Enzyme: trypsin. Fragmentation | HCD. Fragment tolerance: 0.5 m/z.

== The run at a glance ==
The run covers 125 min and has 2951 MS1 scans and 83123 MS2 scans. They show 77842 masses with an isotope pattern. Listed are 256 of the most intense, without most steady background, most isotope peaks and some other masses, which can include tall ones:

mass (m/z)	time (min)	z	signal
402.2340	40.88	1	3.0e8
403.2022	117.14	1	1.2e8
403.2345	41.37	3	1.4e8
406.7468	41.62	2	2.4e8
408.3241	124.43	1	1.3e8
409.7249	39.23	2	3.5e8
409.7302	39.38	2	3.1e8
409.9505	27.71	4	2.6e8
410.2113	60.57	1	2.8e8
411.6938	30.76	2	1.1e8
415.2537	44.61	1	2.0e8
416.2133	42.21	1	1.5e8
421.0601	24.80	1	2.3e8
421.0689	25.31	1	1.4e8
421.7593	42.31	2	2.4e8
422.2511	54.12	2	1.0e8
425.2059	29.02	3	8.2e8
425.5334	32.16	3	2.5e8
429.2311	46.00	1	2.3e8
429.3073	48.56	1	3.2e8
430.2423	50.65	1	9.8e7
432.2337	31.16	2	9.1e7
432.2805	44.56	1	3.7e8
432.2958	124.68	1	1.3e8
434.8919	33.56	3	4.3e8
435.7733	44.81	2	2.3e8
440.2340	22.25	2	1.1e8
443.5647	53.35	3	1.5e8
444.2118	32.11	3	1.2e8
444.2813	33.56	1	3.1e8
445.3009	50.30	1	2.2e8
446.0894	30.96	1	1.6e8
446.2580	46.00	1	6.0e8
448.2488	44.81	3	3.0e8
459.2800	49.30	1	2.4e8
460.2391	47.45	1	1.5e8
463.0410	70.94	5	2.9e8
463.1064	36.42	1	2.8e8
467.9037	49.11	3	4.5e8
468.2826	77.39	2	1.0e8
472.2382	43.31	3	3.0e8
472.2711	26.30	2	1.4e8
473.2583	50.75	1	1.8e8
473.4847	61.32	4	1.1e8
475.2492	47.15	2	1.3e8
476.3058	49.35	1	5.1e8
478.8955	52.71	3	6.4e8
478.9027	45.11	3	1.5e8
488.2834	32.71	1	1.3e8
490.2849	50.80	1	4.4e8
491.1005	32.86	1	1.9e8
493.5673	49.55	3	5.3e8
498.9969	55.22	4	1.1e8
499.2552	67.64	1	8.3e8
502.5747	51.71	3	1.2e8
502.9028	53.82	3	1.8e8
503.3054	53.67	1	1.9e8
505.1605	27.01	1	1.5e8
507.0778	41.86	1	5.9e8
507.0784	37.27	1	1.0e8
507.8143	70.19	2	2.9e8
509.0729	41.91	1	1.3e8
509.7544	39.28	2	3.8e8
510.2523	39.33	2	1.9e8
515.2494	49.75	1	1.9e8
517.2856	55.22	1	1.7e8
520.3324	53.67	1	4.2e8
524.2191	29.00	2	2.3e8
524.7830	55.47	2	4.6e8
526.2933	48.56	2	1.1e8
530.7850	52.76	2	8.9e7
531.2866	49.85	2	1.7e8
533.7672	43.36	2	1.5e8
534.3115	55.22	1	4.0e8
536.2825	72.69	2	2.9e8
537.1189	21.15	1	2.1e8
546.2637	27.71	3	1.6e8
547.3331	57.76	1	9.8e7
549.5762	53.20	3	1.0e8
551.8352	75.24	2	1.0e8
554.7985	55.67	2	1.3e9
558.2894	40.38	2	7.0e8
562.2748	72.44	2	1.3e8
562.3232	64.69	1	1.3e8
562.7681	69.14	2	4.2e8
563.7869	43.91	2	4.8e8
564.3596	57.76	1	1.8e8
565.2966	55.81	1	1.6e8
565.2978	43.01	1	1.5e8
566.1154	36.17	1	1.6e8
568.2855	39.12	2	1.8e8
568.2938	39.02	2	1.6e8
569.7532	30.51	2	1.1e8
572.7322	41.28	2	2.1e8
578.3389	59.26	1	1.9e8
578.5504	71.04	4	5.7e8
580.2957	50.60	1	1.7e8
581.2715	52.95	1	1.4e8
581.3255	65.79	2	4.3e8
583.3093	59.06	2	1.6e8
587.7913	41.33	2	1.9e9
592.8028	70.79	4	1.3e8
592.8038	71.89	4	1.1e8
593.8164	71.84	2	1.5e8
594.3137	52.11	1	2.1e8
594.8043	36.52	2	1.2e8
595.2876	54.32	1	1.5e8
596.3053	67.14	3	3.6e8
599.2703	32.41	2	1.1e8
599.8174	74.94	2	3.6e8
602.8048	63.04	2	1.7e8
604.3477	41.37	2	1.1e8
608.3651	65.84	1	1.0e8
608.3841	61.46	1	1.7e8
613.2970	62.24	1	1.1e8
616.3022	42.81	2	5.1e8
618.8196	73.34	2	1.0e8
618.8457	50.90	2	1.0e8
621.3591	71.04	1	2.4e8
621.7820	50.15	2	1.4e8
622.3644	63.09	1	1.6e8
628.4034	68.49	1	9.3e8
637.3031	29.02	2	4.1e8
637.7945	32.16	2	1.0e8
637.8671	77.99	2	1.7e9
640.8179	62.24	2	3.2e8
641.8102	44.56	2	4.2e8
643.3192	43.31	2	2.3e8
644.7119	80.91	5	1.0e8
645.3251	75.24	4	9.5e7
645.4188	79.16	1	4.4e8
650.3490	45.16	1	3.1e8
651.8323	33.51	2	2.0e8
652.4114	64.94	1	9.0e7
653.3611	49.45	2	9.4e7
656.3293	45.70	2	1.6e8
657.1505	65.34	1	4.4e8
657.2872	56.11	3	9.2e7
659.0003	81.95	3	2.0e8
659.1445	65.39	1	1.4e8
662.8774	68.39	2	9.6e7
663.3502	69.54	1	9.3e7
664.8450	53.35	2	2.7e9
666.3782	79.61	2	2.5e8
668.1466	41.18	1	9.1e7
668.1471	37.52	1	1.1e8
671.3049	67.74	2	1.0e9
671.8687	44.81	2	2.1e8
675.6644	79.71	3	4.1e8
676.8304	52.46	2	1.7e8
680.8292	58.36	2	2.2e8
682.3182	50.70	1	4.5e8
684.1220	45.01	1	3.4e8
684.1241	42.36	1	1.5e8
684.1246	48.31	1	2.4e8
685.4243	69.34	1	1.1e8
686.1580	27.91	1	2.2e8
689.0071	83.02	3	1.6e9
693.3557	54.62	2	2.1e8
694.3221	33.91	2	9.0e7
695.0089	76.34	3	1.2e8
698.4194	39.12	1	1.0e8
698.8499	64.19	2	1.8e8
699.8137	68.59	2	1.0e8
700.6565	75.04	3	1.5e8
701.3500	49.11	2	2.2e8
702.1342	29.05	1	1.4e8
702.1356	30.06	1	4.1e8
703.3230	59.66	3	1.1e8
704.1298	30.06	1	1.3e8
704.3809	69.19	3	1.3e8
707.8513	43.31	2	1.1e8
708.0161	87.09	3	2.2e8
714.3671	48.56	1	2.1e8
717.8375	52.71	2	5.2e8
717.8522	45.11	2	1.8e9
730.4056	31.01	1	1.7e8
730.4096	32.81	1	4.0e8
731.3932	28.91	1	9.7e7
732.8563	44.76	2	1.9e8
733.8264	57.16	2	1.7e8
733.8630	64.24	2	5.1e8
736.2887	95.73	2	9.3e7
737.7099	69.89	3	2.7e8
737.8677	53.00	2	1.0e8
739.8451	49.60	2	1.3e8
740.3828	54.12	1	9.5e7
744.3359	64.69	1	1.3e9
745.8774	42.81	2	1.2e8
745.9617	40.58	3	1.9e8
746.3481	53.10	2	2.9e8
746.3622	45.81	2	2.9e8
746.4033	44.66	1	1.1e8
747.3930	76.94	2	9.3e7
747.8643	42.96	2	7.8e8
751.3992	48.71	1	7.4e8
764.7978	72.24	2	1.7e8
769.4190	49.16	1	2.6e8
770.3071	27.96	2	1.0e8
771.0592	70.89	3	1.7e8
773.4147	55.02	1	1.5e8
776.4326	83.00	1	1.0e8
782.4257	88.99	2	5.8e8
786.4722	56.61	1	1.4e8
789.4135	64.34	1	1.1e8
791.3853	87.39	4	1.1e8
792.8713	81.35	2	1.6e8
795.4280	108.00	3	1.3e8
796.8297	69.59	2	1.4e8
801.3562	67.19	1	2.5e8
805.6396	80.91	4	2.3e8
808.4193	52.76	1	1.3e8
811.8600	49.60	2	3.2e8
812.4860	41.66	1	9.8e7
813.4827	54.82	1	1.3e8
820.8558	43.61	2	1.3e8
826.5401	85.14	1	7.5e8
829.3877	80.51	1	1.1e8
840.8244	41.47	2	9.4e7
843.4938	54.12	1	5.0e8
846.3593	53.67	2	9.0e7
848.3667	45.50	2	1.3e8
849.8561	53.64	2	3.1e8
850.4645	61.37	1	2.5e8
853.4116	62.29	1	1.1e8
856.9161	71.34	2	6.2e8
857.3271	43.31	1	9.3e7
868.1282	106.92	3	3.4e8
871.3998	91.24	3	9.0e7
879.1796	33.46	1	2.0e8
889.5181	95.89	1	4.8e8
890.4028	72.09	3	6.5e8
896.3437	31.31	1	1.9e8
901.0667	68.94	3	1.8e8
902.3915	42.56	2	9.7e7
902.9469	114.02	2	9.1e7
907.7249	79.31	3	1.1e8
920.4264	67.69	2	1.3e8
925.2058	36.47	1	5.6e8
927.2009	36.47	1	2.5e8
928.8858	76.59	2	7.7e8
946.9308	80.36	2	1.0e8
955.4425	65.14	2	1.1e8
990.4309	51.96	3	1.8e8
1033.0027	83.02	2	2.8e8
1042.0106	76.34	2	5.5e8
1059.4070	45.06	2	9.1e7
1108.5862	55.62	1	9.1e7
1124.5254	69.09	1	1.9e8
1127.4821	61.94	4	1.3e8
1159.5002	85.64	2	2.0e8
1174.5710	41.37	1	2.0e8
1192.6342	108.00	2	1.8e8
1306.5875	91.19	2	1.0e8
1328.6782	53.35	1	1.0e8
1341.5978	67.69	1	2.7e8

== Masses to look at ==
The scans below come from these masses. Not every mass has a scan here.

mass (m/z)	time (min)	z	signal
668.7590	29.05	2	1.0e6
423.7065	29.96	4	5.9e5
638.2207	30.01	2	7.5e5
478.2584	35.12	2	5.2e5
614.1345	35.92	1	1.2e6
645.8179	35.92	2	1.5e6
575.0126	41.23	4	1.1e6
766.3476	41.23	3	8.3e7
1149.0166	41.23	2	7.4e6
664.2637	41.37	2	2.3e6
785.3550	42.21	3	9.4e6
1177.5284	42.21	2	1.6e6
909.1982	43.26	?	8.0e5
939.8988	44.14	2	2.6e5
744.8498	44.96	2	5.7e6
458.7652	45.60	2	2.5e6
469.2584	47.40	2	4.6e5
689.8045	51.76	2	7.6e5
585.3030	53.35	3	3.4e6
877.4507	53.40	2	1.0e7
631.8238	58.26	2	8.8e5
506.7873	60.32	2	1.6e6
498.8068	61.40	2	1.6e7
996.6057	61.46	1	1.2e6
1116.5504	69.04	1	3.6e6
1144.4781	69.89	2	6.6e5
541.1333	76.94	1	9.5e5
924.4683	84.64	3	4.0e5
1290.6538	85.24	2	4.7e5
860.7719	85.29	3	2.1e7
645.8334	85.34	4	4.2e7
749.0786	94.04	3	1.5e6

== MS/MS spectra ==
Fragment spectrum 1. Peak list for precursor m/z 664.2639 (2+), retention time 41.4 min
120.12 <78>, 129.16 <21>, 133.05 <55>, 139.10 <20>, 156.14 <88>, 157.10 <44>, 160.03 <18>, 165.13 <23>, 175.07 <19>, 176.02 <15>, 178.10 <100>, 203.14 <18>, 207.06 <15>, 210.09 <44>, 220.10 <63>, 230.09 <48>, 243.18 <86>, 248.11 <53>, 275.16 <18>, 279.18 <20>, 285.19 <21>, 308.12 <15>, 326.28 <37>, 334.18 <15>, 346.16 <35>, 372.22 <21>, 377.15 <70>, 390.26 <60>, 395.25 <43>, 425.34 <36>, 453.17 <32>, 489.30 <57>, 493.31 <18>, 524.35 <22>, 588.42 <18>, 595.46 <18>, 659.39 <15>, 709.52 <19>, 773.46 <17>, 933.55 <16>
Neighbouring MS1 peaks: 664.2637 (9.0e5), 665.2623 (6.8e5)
Interpreted peaks:
ion	m/z
y1+	156.14
y2+	243.18
y3+	390.26
y4+	489.30
y5+	588.42
y6+	659.39
y7+	773.46
y8+	933.55
b2+	248.11
b3+	395.25
y1-NH3+	139.10
y3-H2O+	372.22
b2-H2O+	230.09
b3-H2O+	377.15
a1+	133.05
a2+	220.10
Imm-F	120.12
Peptide candidates:
1) C[+57.0215]SFC[+57.0215]NAVVM[+15.9949]SH, 99%

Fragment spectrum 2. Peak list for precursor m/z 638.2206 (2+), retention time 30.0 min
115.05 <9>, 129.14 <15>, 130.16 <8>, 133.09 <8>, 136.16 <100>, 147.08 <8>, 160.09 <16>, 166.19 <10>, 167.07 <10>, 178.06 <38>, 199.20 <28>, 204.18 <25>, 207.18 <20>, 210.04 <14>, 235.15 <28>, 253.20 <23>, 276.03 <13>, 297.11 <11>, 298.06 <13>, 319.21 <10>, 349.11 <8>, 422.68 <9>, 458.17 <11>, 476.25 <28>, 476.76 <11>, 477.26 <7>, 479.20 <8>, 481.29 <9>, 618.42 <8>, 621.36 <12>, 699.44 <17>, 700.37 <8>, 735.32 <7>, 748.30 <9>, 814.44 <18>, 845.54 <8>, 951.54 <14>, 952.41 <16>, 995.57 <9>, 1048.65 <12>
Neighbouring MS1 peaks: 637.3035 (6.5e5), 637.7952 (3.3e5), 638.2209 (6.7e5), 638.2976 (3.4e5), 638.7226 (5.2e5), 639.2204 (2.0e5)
Interpreted peaks:
ion	m/z
y2+	253.20
b2+	298.06
b3+	458.17
b4+	621.36
b5+	735.32
b7+	952.41
b7++	476.76
y2-H2O+	235.15
Imm-Y	136.16
Peptide candidates:
1) HC[+57.0215]C[+57.0215]YNGC[+57.0215]AYA, 99%

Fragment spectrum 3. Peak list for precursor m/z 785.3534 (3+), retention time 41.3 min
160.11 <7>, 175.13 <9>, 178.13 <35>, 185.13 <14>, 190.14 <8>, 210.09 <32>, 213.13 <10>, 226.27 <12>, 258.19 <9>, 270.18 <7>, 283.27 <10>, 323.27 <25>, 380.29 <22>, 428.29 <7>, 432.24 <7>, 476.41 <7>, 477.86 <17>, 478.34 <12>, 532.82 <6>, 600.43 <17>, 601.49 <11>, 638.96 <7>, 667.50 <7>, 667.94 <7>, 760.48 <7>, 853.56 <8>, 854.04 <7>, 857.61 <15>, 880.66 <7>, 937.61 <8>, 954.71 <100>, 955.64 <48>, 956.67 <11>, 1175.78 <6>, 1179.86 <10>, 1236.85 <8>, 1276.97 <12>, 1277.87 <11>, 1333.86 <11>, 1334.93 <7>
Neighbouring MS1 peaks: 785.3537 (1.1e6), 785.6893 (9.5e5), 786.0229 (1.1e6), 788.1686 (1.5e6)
Interpreted peaks:
ion	m/z
y1+	175.13
y7+	760.48
y8+	857.61
y9+	954.71
y9++	477.86
y11+	1179.86
y12+	1276.97
y12++	638.96
y16++	853.56
b10+	1175.78
y9-NH3+	937.61
a1+	190.14
y9+ 13C	955.64
y12+ 13C	1277.87
Peptide candidates:
1) [+57.0215]-C[+57.0215]PSSC[+57.0215]PATC[+57.0215]PPKPPTC[+57.0215]APGVR, 45%
2) C[+57.0215]PSSC[+57.0215]PATC[+57.0215]PPK[+57.0215]PPTC[+57.0215]APGVR, 25%

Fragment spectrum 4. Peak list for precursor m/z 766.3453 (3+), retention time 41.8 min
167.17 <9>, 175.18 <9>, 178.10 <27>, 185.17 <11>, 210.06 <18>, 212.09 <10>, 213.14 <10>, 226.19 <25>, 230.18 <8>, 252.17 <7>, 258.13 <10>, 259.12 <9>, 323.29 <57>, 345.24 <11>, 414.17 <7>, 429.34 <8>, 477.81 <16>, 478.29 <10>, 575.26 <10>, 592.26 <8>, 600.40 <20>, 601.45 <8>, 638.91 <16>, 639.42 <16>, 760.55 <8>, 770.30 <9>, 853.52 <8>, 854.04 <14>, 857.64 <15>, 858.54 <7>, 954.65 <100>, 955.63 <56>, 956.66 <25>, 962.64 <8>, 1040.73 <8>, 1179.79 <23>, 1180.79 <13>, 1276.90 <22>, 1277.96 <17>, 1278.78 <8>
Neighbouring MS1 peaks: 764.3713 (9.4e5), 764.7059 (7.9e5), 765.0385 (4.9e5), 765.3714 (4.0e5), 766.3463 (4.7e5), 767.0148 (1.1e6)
Interpreted peaks:
ion	m/z
y1+	175.18
y8+	857.64
y8++	429.34
y9+	954.65
y9++	477.81
y11+	1179.79
y12+	1276.90
y12++	638.91
y16++	853.52
b2+	258.13
b3+	345.24
b5+	592.26
b4-H2O+	414.17
a2+	230.18
y8+ 13C	858.54
y9+ 13C	955.63
y11+ 13C	1180.79
y12+ 13C	1277.96
Peptide candidates:
1) C[+57.0215]PSSC[+57.0215]PATC[+57.0215]PPKPPTC[+57.0215]APGVR, 90%

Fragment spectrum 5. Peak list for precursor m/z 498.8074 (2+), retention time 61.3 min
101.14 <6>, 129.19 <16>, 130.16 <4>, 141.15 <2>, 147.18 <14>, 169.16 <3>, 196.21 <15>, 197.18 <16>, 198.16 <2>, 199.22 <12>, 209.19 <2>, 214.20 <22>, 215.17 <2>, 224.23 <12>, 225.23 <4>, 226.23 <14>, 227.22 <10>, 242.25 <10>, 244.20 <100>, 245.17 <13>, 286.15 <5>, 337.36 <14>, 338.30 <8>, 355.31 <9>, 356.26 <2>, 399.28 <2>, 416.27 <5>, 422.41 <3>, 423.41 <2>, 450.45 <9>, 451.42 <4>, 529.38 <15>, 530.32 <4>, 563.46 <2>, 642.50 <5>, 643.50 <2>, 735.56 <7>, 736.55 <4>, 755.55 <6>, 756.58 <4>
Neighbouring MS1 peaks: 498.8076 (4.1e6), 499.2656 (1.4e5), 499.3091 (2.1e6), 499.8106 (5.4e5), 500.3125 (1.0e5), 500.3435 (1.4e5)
Interpreted peaks:
ion	m/z
y1+	147.18
y2+	244.20
y4+	416.27
y5+	529.38
y6+	642.50
y7+	755.55
b2+	242.25
b3+	355.31
y1-H2O+	129.19
y2-H2O+	226.23
y4-NH3+	399.28
b2-H2O+	224.23
b3-H2O+	337.36
b4-H2O+	450.45
b5-H2O+	563.46
b7-H2O+	735.56
a1+	101.14
a2+	214.20
b3+ 13C	356.26
y5+ 13C	530.32
y6+ 13C	643.50
Peptide candidates:
1) QLLIIGDPK, 99%

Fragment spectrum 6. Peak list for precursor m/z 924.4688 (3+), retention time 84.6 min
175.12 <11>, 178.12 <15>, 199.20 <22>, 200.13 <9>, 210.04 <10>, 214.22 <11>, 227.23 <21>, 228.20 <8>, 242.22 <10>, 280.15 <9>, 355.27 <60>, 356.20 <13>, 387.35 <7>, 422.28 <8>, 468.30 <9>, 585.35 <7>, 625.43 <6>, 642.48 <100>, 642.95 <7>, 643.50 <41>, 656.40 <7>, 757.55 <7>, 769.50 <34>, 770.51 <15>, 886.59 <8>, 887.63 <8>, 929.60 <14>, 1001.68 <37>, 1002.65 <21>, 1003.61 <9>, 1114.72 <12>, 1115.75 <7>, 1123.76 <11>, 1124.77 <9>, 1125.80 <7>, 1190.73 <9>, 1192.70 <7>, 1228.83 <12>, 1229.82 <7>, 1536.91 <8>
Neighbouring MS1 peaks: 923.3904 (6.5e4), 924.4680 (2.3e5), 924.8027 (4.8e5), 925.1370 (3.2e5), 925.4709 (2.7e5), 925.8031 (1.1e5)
Interpreted peaks:
ion	m/z
y1+	175.12
y3+	387.35
y6+	642.48
y7+	757.55
y8+	886.59
y9+	1001.68
y10+	1114.72
y11+	1228.83
b2+	227.23
b3+	355.27
b3++	178.12
b4+	468.30
b10+	1123.76
y6-NH3+	625.43
a2+	199.20
b3+ 13C	356.20
y9+ 13C	1002.65
y10+ 13C	1115.75
b10+ 13C	1124.77
y11+ 13C	1229.82
Peptide candidates:
1) IIQIPEKDDAIC[+57.0215]FNIDEDPGTVLR, 99%

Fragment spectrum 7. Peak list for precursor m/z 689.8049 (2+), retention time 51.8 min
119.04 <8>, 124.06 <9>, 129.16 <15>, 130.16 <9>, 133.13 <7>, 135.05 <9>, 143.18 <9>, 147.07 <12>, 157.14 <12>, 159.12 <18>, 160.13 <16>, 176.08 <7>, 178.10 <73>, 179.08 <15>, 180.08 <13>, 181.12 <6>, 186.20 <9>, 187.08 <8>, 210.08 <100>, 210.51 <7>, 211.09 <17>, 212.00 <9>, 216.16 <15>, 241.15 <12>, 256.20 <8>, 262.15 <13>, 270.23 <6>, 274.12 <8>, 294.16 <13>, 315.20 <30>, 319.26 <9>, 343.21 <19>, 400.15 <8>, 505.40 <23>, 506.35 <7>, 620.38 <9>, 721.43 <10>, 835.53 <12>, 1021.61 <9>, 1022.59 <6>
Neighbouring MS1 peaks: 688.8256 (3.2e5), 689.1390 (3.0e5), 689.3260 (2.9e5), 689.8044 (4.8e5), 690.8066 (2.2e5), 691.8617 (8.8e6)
Interpreted peaks:
ion	m/z
y1+	147.07
y2+	262.15
y3+	319.26
y4+	505.40
y5+	620.38
y6+	721.43
y7+	835.53
y8+	1021.61
b2+	157.14
a2+ or y1-H2O+	129.16
Imm-W	159.12
y4+ 13C	506.35
y8+ 13C	1022.59
Peptide candidates:
1) VGNSWNTDWGDK, 99%

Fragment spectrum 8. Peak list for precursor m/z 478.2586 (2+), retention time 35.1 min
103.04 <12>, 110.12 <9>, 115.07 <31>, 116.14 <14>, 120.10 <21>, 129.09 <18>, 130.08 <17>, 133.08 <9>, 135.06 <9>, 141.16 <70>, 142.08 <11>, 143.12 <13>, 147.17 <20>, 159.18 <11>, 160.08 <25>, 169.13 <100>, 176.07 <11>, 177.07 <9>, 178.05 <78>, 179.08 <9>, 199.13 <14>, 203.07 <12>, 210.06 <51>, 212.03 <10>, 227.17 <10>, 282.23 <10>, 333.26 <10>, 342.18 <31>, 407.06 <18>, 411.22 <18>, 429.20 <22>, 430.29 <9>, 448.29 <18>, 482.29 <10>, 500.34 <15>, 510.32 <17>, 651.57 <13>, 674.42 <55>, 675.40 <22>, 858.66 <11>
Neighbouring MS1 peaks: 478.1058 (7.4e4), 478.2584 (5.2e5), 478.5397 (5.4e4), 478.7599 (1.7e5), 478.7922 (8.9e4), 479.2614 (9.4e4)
Interpreted peaks:
ion	m/z
y1+	147.17
y3+	333.26
y4+	448.29
y6+	674.42
y8+	858.66
b2+	169.13
b3+	282.23
y1-H2O+	129.09
a2+	141.16
y6+ 13C	675.40
Peptide candidates:
1) PALPEDSVK, 99%

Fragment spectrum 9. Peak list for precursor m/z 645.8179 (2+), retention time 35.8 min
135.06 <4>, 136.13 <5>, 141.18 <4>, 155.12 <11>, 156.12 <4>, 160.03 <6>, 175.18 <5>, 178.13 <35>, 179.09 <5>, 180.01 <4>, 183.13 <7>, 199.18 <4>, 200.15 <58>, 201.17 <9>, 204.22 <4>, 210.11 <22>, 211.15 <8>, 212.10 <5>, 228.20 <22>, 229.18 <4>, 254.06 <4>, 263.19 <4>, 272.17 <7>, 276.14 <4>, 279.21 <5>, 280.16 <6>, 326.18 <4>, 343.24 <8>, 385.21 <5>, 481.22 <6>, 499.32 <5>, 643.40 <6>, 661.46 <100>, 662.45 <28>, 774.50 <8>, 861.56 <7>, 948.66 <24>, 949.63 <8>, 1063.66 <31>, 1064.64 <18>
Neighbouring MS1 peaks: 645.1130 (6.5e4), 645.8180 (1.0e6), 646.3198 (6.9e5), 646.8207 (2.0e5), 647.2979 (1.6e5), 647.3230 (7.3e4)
Interpreted peaks: -
Peptide candidates: no confident match

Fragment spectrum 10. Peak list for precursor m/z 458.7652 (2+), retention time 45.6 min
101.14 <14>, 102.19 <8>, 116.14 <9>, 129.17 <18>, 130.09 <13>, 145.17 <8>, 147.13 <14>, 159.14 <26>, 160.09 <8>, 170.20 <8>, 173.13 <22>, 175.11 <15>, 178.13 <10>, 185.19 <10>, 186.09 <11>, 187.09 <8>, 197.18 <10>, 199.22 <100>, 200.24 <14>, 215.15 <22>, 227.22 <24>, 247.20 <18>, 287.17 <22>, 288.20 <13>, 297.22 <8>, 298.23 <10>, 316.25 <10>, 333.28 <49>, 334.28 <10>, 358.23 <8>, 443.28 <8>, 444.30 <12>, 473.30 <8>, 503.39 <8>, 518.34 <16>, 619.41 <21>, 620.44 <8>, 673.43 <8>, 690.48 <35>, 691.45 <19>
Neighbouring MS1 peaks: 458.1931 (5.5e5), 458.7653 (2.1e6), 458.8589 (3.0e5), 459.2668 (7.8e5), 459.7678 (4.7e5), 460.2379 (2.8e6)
Interpreted peaks:
ion	m/z
y1+	147.13
y2+	333.28
y4+	518.34
y5+	619.41
y6+	690.48
b2+	227.22
b3+	298.23
y1-H2O+	129.17
y2-NH3+	316.25
y3-H2O+	443.28
y3-NH3+	444.30
y6-NH3+	673.43
a2+	199.22
Imm-W	159.14
y5+ 13C	620.44
y6+ 13C	691.45
Peptide candidates:
1) LLATGQWK, 99%

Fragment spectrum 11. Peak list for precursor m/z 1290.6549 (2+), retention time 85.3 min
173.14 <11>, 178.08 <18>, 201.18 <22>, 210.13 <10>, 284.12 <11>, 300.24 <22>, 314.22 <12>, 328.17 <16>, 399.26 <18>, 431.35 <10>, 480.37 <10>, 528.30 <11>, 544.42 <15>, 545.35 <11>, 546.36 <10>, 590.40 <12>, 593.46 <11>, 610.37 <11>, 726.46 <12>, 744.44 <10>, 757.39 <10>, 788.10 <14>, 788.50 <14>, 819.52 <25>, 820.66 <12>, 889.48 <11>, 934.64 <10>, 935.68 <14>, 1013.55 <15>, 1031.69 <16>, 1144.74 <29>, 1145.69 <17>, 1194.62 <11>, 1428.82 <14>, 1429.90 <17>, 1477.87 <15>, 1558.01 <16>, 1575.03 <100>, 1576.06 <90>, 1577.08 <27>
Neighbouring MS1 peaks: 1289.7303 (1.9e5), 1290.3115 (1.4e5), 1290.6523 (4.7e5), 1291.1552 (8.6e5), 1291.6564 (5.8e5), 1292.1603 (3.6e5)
Interpreted peaks:
ion	m/z
y2+	284.12
y3+	431.35
y4+	544.42
y6+	819.52
y7+	934.64
y12+	1477.87
y13+	1575.03
y13++	788.10
b2+	201.18
b3+	300.24
b4+	399.26
b7+	744.44
b7-H2O+	726.46
b8-H2O+	889.48
a2+	173.14
y6+ 13C	820.66
y13+ 13C	1576.06
Peptide candidates:
1) SLVVDETYVPPPFSDDKFIFHK, 99%

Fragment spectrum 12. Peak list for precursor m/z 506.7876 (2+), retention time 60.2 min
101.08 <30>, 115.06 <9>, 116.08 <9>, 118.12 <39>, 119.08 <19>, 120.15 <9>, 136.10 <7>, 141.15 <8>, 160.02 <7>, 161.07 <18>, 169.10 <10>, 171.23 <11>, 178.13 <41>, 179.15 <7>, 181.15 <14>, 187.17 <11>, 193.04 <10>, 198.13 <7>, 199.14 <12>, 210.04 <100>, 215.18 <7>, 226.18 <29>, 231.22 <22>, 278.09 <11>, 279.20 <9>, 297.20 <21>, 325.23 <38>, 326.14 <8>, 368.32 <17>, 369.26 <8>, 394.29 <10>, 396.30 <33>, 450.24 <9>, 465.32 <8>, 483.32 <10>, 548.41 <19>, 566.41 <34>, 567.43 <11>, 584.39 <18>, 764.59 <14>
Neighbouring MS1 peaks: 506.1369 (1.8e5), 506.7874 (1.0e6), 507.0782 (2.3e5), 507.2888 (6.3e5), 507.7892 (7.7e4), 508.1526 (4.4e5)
Interpreted peaks:
ion	m/z
y1+	118.12
y2+	231.22
b2+	169.10
b3+	297.20
b4+	396.30
b5+	483.32
b6+	584.39
b5-H2O+	465.32
b6-H2O+	566.41
a2+	141.15
a4+	368.32
b6-H2O+ 13C	567.43
Peptide candidates:
1) APQVSTPTLV, 99%

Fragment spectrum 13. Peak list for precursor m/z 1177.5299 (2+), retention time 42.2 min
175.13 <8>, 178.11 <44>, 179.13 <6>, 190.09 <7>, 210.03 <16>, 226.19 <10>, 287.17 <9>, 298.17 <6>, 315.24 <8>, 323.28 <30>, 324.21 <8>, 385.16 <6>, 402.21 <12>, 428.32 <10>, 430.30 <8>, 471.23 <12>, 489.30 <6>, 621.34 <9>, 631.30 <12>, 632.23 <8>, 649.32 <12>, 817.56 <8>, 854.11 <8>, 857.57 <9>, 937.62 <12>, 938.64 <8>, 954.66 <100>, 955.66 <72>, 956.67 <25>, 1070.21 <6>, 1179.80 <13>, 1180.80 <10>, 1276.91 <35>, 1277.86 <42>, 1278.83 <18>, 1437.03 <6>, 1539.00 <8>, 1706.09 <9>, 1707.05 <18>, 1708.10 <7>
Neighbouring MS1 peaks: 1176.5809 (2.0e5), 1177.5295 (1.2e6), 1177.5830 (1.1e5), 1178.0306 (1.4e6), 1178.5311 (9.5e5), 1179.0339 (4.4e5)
Relative to scan 4, the neutral mass is about 57.03 Da heavier. Shared peaks include that scan's y1+, y8+, y9+, y11+ and y12+. Moved by the same mass: scan 4's b2+ to 315.24, b3+ to 402.21, b5+ to 649.32.
Interpreted peaks:
ion	m/z
y1+	175.13
y4+	428.32
y8+	857.57
y9+	954.66
y11+	1179.80
y12+	1276.91
y13+	1437.03
y16+	1706.09
b2+	315.24
b3+	402.21
b4+	489.30
b5+	649.32
b7+	817.56
y9-NH3+	937.62
b2-NH3+	298.17
b3-NH3+	385.16
b4-H2O+	471.23
b5-H2O+	631.30
a1+	190.09
a2+	287.17
a5+	621.34
y9-NH3+ 13C	938.64
y9+ 13C	955.66
y11+ 13C	1180.80
Peptide candidates:
1) [+57.0215]-C[+57.0215]PSSC[+57.0215]PATC[+57.0215]PPKPPTC[+57.0215]APGVR, 70%

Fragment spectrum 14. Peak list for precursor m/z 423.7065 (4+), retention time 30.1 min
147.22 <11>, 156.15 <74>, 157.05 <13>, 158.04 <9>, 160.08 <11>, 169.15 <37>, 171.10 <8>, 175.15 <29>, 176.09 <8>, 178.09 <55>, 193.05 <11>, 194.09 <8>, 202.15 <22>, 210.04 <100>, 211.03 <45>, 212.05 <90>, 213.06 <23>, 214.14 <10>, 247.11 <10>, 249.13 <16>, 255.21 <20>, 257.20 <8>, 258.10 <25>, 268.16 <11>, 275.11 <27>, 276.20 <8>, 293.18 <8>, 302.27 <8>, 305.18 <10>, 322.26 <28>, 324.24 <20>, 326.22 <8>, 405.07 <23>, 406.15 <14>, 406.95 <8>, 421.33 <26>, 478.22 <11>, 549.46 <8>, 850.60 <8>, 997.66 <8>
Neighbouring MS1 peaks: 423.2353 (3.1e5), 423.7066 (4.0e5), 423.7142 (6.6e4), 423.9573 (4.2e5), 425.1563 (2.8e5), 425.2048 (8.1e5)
Interpreted peaks:
ion	m/z
y1+	175.15
y2+	322.26
y3+	421.33
y4+	549.46
y7+	850.60
y8+	997.66
b2+	275.11
y2-NH3+	305.18
b2-H2O+	257.20
a2+	247.11
Peptide candidates:
1) HHPGEHFEGDKVFR, 99%

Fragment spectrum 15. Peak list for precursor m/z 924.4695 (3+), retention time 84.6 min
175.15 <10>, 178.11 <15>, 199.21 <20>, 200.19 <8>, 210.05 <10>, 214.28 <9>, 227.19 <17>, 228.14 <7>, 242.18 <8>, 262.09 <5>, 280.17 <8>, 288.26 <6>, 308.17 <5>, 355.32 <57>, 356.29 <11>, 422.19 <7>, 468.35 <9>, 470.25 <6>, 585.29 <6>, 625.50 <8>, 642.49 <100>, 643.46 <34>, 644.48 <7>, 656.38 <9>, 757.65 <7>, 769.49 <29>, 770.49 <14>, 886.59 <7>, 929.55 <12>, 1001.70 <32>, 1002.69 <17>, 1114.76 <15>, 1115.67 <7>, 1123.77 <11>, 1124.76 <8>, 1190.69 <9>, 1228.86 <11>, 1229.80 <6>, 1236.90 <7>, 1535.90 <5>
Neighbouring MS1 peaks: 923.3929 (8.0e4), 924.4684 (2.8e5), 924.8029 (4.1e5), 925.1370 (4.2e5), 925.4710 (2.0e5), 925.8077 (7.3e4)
Same precursor as scan 6 and at about the same time. The peaks in common include that scan's b10+, y1+, y6+, y7+, y8+, y9+, y10+ and y11+.
Interpreted peaks:
ion	m/z
y1+	175.15
y2+	288.26
y6+	642.49
y7+	757.65
y8+	886.59
y9+	1001.70
y10+	1114.76
y11+	1228.86
y13+	1535.90
b2+	227.19
b3+	355.32
b4+	468.35
b10+	1123.77
b11+	1236.90
y4-H2O+	470.25
y6-NH3+	625.50
a2+	199.21
b3+ 13C	356.29
y6+ 13C	643.46
y9+ 13C	1002.69
y10+ 13C	1115.67
b10+ 13C	1124.76
y11+ 13C	1229.80
Peptide candidates:
1) IIQIPEKDDAIC[+57.0215]FNIDEDPGTVLR, 99%

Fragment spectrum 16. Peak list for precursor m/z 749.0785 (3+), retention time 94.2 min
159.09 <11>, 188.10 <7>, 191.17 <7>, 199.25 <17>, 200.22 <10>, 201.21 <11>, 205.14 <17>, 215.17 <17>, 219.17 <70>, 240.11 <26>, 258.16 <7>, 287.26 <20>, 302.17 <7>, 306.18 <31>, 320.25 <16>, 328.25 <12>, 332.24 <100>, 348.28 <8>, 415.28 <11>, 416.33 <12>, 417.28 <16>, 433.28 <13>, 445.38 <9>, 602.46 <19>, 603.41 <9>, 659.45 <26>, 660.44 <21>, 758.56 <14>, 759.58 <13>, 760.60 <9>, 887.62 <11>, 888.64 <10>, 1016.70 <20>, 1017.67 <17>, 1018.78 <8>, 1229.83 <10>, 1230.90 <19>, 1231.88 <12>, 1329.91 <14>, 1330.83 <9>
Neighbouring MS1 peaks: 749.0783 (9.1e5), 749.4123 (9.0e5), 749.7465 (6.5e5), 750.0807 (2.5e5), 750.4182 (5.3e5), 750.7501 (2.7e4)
Interpreted peaks:
ion	m/z
y4+	416.33
y6+	602.46
y7+	659.45
y8+	758.56
y9+	887.62
b2+	159.09
b3+	258.16
b10+	1016.70
b12+	1229.83
y2-NH3+	215.17
y3-NH3+	328.25
y6+ 13C	603.41
Peptide candidates:
1) ASVISLFAKVNVEEVGGEALGR, 45%
2) ASVLSLFAKVNVEEVGGEALGR, 45%

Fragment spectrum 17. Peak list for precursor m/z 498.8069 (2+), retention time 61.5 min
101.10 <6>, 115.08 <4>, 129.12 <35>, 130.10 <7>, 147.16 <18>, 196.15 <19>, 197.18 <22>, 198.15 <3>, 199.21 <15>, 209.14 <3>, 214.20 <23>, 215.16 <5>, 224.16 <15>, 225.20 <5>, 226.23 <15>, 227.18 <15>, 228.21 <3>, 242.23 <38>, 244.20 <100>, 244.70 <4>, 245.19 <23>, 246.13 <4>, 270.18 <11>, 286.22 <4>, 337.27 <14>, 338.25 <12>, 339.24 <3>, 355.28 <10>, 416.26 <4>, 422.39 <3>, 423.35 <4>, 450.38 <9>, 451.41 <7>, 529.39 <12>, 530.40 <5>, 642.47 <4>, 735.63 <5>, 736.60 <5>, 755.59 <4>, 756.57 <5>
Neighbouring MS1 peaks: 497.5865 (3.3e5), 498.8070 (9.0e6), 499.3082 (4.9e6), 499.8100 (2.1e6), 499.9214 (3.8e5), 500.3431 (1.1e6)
The same precursor as scan 5 and at about the same time. Shared peaks include scan 5's b2+, b3+, y1+, y2+, y4+, y5+, y6+ and y7+.
Interpreted peaks:
ion	m/z
y1+	147.16
y2+	244.20
y4+	416.26
y5+	529.39
y6+	642.47
y7+	755.59
b2+	242.23
b3+	355.28
y1-H2O+	129.12
y2-H2O+	226.23
y2-NH3+	227.18
b2-H2O+	224.16
b3-H2O+	337.27
b4-H2O+	450.38
b7-H2O+	735.63
a1+	101.10
a2+	214.20
y5+ 13C	530.40
Peptide candidates:
1) QLLIIGDPK, 99%

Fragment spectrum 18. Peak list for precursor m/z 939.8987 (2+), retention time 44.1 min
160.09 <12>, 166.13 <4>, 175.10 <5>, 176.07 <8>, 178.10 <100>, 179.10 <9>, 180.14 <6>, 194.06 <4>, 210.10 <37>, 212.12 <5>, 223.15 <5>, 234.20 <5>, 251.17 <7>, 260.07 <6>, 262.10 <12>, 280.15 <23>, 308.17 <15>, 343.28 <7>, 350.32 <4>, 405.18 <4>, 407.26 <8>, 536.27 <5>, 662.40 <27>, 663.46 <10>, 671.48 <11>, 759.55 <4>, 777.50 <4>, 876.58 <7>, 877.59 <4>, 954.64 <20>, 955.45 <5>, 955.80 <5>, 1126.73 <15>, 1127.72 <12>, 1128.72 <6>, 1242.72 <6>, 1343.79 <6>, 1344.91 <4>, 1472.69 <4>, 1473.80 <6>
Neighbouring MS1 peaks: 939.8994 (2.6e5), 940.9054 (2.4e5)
Interpreted peaks:
ion	m/z
y1+	175.10
y3+	343.28
y6+	671.48
y9+	954.64
y11+	1242.72
y12+	1343.79
y13+	1472.69
b2+	308.17
b3+	407.26
b4+	536.27
y14-H2O++	777.50
a2+	280.15
y9+ 13C	955.45
y12+ 13C	1344.91
Peptide candidates:
1) C[+57.0215]FVETC[+57.0215]QPADC[+57.0215]PAPAR, 99%

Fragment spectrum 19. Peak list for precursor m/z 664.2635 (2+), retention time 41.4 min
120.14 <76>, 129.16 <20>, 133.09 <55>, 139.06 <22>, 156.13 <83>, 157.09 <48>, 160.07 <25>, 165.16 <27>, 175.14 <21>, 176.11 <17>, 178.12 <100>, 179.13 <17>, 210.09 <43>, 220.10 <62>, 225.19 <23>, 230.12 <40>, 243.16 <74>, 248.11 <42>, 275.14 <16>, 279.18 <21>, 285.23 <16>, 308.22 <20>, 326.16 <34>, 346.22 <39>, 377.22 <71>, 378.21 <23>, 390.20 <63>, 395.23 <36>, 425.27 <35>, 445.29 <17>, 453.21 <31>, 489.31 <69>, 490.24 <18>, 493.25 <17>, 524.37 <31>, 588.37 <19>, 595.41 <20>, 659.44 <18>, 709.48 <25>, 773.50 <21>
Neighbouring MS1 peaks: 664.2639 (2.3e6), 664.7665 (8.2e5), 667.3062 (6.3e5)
Same precursor as scan 1 and at about the same time. Shared peaks include scan 1's b3+, y1+, y2+, y3+, y4+, y5+, y6+ and y7+.
Interpreted peaks:
ion	m/z
y1+	156.13
y2+	243.16
y3+	390.20
y4+	489.31
y5+	588.37
y6+	659.44
y7+	773.50
b2+	248.11
b3+	395.23
y1-NH3+	139.06
y2-H2O+	225.19
b2-H2O+	230.12
b3-H2O+	377.22
a1+	133.09
a2+	220.10
Imm-F	120.14
b3-H2O+ 13C	378.21
y4+ 13C	490.24
Peptide candidates:
1) C[+57.0215]SFC[+57.0215]NAVVM[+15.9949]SH, 99%

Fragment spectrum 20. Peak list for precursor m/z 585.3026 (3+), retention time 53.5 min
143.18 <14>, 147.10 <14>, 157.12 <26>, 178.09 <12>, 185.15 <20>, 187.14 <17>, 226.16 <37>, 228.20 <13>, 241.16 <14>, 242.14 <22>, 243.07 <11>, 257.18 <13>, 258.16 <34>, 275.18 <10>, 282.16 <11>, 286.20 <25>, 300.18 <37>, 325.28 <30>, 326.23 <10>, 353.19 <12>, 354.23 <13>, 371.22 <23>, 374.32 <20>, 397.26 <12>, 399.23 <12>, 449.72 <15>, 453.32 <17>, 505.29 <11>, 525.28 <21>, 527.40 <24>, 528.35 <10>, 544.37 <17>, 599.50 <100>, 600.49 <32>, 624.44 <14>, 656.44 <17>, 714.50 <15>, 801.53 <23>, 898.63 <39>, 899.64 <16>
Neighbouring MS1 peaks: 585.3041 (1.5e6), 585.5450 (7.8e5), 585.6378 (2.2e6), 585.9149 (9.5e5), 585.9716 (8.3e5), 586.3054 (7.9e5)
Interpreted peaks:
ion	m/z
y1+	147.10
y2+	275.18
y3+	374.32
y5+	599.50
y5++	300.18
y6+	714.50
y7+	801.53
y8+	898.63
y8++	449.72
b2+	157.12
b3+	286.20
b4+	399.23
b5+	527.40
b6+	656.44
a3+	258.16
b5+ 13C	528.35
y5+ 13C	600.49
y8+ 13C	899.64
Peptide candidates:
1) VGELQELSPSDPQVQK, 99%

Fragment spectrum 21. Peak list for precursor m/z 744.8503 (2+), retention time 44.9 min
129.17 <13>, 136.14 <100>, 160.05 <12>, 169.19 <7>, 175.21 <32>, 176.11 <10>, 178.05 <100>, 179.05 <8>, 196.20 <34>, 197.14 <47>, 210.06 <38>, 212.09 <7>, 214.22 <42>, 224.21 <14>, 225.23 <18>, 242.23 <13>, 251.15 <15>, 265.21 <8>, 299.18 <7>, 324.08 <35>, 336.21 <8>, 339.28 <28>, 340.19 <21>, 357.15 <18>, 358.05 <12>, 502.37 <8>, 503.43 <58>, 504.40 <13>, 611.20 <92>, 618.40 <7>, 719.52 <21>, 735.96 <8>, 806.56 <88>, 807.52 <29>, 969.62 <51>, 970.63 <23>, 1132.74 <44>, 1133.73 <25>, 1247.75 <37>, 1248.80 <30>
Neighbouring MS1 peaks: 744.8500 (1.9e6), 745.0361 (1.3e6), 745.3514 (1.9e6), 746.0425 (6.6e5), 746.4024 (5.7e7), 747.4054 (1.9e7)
Interpreted peaks:
ion	m/z
y1+	175.21
y4+	503.43
y5+	618.40
y6+	719.52
y7+	806.56
y8+	969.62
y9+	1132.74
y10+	1247.75
b2+	242.23
b3+	357.15
b2-H2O+	224.21
b2-NH3+	225.23
b3-H2O+	339.28
b4-H2O+	502.37
a2+	214.22
prec-H2O++	735.96
Imm-Y	136.14
y4+ 13C	504.40
y7+ 13C	807.52
y8+ 13C	970.63
y9+ 13C	1133.73
y10+ 13C	1248.80
Peptide candidates:
1) QLDYYSTDTQVR, 99%

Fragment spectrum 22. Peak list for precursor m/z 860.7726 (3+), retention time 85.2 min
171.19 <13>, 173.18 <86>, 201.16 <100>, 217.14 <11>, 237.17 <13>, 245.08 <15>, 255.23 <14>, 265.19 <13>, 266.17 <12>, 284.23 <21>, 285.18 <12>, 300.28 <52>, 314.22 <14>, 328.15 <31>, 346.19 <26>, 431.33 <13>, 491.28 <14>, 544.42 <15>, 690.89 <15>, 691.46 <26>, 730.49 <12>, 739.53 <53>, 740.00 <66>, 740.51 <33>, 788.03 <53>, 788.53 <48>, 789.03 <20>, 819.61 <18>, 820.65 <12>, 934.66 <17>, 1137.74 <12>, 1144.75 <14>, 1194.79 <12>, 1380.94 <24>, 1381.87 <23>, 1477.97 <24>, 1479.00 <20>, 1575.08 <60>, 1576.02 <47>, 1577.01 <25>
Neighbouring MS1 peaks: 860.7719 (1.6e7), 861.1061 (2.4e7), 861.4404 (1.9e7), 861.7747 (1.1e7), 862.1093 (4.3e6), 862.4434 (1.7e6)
Same neutral mass as scan 11, at another charge and at about the same time. Recurring here: that scan's y2+, y3+, y4+, y6+, y7+, y12+, y13+ and y13++.
Interpreted peaks:
ion	m/z
y2+	284.23
y3+	431.33
y4+	544.42
y5+	691.46
y5++	346.19
y6+	819.61
y7+	934.66
y11+	1380.94
y11++	690.89
y12+	1477.97
y12++	739.53
y13+	1575.08
y13++	788.03
b2+	201.16
b3+	300.28
y12-H2O++	730.49
a2+	173.18
y6+ 13C	820.65
y11+ 13C	1381.87
y12+ 13C	1479.00
y13+ 13C	1576.02
Peptide candidates:
1) SLVVDETYVPPPFSDDKFIFHK, 99%

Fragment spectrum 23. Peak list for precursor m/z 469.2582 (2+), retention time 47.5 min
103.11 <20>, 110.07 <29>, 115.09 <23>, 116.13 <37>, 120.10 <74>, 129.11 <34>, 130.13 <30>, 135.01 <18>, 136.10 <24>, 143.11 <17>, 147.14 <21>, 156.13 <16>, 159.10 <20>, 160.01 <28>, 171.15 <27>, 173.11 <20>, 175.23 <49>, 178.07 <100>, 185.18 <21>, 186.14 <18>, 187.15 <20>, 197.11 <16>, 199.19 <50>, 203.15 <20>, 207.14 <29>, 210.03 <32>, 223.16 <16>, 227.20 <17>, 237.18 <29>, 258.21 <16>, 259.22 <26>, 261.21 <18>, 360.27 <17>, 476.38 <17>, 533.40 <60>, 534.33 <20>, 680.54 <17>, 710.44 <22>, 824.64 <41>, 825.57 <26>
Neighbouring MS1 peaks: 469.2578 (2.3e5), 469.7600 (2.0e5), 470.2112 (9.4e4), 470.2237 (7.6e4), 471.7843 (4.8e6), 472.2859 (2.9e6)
Interpreted peaks:
ion	m/z
y1+	175.23
y4+	476.38
y5+	533.40
y6+	680.54
y8+	824.64
b2+	171.15
b3+	258.21
y2-NH3+	259.22
a2+	143.11
Imm-F	120.10
y5+ 13C	534.33
y8+ 13C	825.57
Peptide candidates:
1) LGSFGSITR, 95%

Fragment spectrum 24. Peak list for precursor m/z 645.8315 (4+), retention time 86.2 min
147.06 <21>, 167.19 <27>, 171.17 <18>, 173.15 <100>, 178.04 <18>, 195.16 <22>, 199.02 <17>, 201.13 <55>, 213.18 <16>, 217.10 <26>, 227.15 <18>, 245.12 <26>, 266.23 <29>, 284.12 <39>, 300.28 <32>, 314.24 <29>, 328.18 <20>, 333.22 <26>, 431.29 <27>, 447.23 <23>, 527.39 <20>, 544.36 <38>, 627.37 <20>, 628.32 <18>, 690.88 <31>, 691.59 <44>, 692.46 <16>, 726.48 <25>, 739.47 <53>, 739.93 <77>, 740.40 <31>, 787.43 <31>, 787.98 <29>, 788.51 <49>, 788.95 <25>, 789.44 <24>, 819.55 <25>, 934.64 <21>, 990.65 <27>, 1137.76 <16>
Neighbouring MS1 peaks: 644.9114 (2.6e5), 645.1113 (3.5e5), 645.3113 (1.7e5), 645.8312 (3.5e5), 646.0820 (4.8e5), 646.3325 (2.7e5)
Same neutral mass as scan 22, at another charge. The peaks in common include that scan's y2+, y3+, y4+, y6+, y7+, y11++, y12++ and y13++.
Interpreted peaks:
ion	m/z
y1+	147.06
y2+	284.12
y3+	431.29
y4+	544.36
y6+	819.55
y7+	934.64
y11++	690.88
y12++	739.47
y13++	787.98
b2+	201.13
b3+	300.28
y2-H2O+	266.23
y4-NH3+	527.39
b7-H2O+	726.48
a2+	173.15
Peptide candidates:
1) SLVVDETYVPPPFSDDKFIFHK, 99%

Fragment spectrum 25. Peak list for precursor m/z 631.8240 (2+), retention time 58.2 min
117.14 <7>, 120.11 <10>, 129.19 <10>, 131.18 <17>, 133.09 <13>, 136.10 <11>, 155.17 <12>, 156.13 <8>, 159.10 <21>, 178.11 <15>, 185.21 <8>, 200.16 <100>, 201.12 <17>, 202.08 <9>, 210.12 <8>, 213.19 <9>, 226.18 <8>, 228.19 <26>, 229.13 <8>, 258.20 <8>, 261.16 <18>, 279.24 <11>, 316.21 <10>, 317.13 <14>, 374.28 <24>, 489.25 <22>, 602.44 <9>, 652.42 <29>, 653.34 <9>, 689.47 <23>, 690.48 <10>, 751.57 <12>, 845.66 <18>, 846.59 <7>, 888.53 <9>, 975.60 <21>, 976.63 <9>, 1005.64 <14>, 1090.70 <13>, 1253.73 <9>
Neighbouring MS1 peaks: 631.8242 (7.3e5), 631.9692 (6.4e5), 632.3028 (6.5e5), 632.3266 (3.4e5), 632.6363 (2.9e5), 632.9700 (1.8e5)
Interpreted peaks:
ion	m/z
y3+	261.16
y4+	374.28
y5+	489.25
y6+	602.44
y7+	689.47
y10+	1005.64
b2+	159.10
b3+	258.20
y1-H2O+	129.19
a2+	131.18
y7+ 13C	690.48
Peptide candidates:
1) SAVC[+57.0215]GVSLDIGGK, 99%

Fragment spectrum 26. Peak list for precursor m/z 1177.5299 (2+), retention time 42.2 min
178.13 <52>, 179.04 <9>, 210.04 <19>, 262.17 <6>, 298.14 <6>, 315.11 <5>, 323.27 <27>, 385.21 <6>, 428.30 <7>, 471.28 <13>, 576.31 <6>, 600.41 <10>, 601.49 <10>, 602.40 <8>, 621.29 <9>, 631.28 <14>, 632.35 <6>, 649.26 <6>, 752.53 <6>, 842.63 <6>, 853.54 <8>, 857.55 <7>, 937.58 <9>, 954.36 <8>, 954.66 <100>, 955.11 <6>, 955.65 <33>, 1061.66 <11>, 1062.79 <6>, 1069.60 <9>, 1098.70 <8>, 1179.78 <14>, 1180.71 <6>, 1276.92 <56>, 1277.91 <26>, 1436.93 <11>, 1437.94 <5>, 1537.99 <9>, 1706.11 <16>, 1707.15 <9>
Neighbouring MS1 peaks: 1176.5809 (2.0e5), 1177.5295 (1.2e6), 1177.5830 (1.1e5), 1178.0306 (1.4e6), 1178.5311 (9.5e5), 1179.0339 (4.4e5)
Interpreted peaks:
ion	m/z
y4+	428.30
y8+	857.55
y9+	954.66
y11+	1179.78
y12+	1276.92
y13+	1436.93
y14+	1537.99
y16+	1706.11
y16++	853.54
b2+	315.11
b5+	649.26
y9-NH3+	937.58
b3-NH3+	385.21
b4-H2O+	471.28
b5-H2O+	631.28
b17-H2O++	955.11
a5+	621.29
y11+ 13C	1180.71
y12+ 13C	1277.91
y13+ 13C	1437.94
y16+ 13C	1707.15
Peptide candidates:
1) [+57.0215]-C[+57.0215]PSSC[+57.0215]PATC[+57.0215]PPKPPTC[+57.0215]APGVR, 35%

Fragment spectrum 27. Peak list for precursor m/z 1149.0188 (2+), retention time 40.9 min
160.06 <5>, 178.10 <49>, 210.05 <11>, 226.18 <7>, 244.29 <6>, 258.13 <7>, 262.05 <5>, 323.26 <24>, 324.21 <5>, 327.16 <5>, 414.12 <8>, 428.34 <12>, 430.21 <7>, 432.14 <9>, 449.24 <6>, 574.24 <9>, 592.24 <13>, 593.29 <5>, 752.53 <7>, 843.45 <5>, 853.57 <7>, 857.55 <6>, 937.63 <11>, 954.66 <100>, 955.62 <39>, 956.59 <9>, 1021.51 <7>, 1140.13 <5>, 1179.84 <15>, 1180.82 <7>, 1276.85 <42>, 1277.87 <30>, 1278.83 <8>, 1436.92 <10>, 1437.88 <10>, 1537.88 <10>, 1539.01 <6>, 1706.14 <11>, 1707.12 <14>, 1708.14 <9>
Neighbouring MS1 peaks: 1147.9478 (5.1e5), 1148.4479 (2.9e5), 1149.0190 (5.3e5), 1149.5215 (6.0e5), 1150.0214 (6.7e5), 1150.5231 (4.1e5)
The same neutral mass as scan 4, at another charge. The peaks in common include scan 4's b2+, b5+, y8+, y9+, y11+, y12+ and y16++.
Interpreted peaks:
ion	m/z
y4+	428.34
y8+	857.55
y9+	954.66
y11+	1179.84
y12+	1276.85
y13+	1436.92
y16+	1706.14
y16++	853.57
b2+	258.13
b4+	432.14
b5+	592.24
b9+	1021.51
y9-NH3+	937.63
b3-H2O+	327.16
b4-H2O+	414.12
b5-H2O+	574.24
b8-H2O+	843.45
y14+ or b14+	1537.88
prec-H2O++	1140.13
b5+ 13C	593.29
y9+ 13C	955.62
y11+ 13C	1180.82
y12+ 13C	1277.87
y13+ 13C	1437.88
y16+ 13C	1707.12
Peptide candidates:
1) C[+57.0215]PSSC[+57.0215]PATC[+57.0215]PPKPPTC[+57.0215]APGVR, 99%

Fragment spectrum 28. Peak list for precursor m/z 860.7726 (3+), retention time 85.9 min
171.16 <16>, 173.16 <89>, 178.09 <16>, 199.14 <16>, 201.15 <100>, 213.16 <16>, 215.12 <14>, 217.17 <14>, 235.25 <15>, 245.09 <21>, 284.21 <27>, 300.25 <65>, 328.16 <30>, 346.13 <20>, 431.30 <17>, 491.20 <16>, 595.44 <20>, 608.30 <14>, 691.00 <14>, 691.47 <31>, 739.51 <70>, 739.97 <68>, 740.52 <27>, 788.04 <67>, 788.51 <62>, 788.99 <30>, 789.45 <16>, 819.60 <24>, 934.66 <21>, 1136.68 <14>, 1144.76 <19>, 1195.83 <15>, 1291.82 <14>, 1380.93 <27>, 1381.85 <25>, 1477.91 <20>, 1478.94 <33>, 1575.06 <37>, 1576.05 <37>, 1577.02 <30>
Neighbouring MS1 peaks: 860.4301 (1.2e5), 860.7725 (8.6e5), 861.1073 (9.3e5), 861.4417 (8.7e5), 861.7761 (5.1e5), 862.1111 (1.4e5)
Same precursor as scan 22. Recurring here: scan 22's y6+, y7+, y11+, y11++, y12+, y12++, y13+ and y13++.
Interpreted peaks:
ion	m/z
y2+	284.21
y3+	431.30
y5+	691.47
y6+	819.60
y7+	934.66
y9+	1136.68
y11+	1380.93
y11++	691.00
y12+	1477.91
y12++	739.51
y13+	1575.06
y13++	788.04
b2+	201.15
b3+	300.25
a2+	173.16
y11+ 13C	1381.85
y13+ 13C	1576.05
Peptide candidates:
1) SLVVDETYVPPPFSDDKFIFHK, 99%

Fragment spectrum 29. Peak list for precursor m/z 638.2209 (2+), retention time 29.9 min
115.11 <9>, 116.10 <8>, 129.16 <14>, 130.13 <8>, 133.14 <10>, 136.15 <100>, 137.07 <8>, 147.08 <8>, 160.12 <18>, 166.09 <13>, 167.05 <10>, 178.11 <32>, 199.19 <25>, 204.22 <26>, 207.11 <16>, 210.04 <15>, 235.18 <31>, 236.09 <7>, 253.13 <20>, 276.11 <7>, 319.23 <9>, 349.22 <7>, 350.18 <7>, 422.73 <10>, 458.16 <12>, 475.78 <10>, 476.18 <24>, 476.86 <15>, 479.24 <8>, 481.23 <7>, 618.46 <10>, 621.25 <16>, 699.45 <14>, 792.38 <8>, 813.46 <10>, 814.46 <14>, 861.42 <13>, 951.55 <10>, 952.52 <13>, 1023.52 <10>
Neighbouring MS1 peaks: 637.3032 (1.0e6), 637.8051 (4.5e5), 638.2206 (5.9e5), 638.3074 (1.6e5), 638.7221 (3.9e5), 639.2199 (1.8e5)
Same precursor as scan 2 and at about the same time. The peaks in common include that scan's b3+, b4+, b7+, b7++ and y2+.
Interpreted peaks:
ion	m/z
y2+	253.13
b3+	458.16
b4+	621.25
b6+	792.38
b7+	952.52
b7++	476.86
b8+	1023.52
y2-H2O+	235.18
Imm-Y	136.15
Peptide candidates:
1) HC[+57.0215]C[+57.0215]YNGC[+57.0215]AYA, 99%

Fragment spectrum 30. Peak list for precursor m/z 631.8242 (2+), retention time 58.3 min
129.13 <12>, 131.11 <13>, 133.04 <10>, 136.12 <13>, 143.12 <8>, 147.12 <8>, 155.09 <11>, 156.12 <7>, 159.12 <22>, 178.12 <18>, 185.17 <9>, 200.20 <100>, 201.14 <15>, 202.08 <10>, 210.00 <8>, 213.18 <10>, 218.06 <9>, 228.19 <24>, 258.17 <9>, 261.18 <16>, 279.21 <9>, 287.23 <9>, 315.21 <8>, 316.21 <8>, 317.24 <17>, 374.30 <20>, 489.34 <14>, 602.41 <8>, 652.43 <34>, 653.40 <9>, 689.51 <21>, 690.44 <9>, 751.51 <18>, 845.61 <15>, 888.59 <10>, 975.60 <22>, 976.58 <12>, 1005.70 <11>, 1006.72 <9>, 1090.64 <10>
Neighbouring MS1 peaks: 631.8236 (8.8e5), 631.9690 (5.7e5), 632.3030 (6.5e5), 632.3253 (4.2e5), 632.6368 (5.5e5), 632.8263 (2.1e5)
The same precursor as scan 25 and at about the same time. Recurring here: scan 25's b2+, b3+, y3+, y4+, y5+, y6+, y7+ and y10+.
Interpreted peaks:
ion	m/z
y1+	147.12
y3+	261.18
y4+	374.30
y5+	489.34
y6+	602.41
y7+	689.51
y9+	845.61
y10+	1005.70
b2+	159.12
b3+	258.17
y1-H2O+	129.13
a2+	131.11
y7+ 13C	690.44
Peptide candidates:
1) SAVC[+57.0215]GVSLDIGGK, 99%

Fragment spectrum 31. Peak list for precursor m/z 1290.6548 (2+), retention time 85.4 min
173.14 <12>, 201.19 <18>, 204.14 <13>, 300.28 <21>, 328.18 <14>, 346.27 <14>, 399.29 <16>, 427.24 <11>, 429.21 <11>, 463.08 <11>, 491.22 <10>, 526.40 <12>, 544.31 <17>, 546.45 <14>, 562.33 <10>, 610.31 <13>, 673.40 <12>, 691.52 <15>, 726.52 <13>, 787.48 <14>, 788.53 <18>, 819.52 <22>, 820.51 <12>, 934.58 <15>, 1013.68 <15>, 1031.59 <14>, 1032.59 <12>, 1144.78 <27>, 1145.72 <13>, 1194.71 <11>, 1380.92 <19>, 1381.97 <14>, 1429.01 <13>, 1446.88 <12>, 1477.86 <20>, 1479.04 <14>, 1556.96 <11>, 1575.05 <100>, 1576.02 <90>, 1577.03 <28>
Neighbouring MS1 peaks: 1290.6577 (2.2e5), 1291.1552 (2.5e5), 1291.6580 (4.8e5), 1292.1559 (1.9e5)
The same precursor as scan 11 and at about the same time. Shared peaks include that scan's b2+, b3+, b4+, y4+, y6+, y7+, y12+ and y13+.
Interpreted peaks:
ion	m/z
y4+	544.31
y5+	691.52
y6+	819.52
y7+	934.58
y11+	1380.92
y12+	1477.86
y13+	1575.05
b2+	201.19
b3+	300.28
b4+	399.29
y4-H2O+	526.40
y5-H2O+	673.40
y8-H2O+	1031.59
y13-H2O+	1556.96
b7-H2O+	726.52
a2+	173.14
y6+ 13C	820.51
y11+ 13C	1381.97
y12+ 13C	1479.04
y13+ 13C	1576.02
Peptide candidates:
1) SLVVDETYVPPPFSDDKFIFHK, 90%

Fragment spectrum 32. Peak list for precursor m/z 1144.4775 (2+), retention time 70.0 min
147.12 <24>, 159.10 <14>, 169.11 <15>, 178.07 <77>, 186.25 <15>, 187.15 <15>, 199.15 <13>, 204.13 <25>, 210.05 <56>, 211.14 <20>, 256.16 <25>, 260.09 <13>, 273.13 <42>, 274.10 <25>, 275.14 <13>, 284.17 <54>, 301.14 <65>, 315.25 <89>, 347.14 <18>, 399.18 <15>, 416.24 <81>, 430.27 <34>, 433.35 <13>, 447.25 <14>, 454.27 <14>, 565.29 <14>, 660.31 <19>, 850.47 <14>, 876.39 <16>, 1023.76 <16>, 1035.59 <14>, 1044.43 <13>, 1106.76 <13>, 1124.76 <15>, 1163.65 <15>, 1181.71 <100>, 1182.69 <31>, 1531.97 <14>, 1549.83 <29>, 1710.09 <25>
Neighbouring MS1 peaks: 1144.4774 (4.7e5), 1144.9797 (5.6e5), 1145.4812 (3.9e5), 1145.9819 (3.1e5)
Interpreted peaks:
ion	m/z
y1+	147.12
y3+	315.25
y4+	430.27
y6+	660.31
y8+	876.39
y11+	1181.71
b2+	301.14
b3+	416.24
y11-H2O+	1163.65
b2-NH3+	284.17
b3-NH3+	399.18
a2+	273.13
Imm-W	159.10
y11+ 13C	1182.69
Peptide candidates:
1) NWDVC[+57.0215]ADM[+15.9949]VGTFTDTEDPAK, 99%

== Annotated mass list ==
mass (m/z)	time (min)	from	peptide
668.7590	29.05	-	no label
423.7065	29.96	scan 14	HHPGEHFEGDKVFR
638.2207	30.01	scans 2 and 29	HC[+57.0215]C[+57.0215]YNGC[+57.0215]AYA
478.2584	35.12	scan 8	PALPEDSVK
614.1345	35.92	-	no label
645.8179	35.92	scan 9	no label
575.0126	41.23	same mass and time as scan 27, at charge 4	C[+57.0215]PSSC[+57.0215]PATC[+57.0215]PPKPPTC[+57.0215]APGVR
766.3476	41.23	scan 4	C[+57.0215]PSSC[+57.0215]PATC[+57.0215]PPKPPTC[+57.0215]APGVR
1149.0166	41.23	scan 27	C[+57.0215]PSSC[+57.0215]PATC[+57.0215]PPKPPTC[+57.0215]APGVR
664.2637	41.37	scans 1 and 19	C[+57.0215]SFC[+57.0215]NAVVM[+15.9949]SH
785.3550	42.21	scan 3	[+57.0215]-C[+57.0215]PSSC[+57.0215]PATC[+57.0215]PPKPPTC[+57.0215]APGVR (only a guess)
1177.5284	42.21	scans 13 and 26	[+57.0215]-C[+57.0215]PSSC[+57.0215]PATC[+57.0215]PPKPPTC[+57.0215]APGVR (uncertain)
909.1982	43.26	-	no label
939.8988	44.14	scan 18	C[+57.0215]FVETC[+57.0215]QPADC[+57.0215]PAPAR
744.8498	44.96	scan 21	QLDYYSTDTQVR
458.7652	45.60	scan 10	LLATGQWK
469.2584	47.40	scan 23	LGSFGSITR
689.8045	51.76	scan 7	VGNSWNTDWGDK
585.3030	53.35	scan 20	VGELQELSPSDPQVQK
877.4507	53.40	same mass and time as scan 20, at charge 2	VGELQELSPSDPQVQK
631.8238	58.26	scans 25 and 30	SAVC[+57.0215]GVSLDIGGK
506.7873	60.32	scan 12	APQVSTPTLV
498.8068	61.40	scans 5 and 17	QLLIIGDPK
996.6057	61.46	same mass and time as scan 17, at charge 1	QLLIIGDPK
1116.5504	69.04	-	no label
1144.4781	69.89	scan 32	NWDVC[+57.0215]ADM[+15.9949]VGTFTDTEDPAK
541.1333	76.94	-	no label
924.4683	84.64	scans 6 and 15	IIQIPEKDDAIC[+57.0215]FNIDEDPGTVLR
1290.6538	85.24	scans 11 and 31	SLVVDETYVPPPFSDDKFIFHK
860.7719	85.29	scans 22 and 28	SLVVDETYVPPPFSDDKFIFHK
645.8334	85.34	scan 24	SLVVDETYVPPPFSDDKFIFHK
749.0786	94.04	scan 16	ASVISLFAKVNVEEVGGEALGR (I or L uncertain)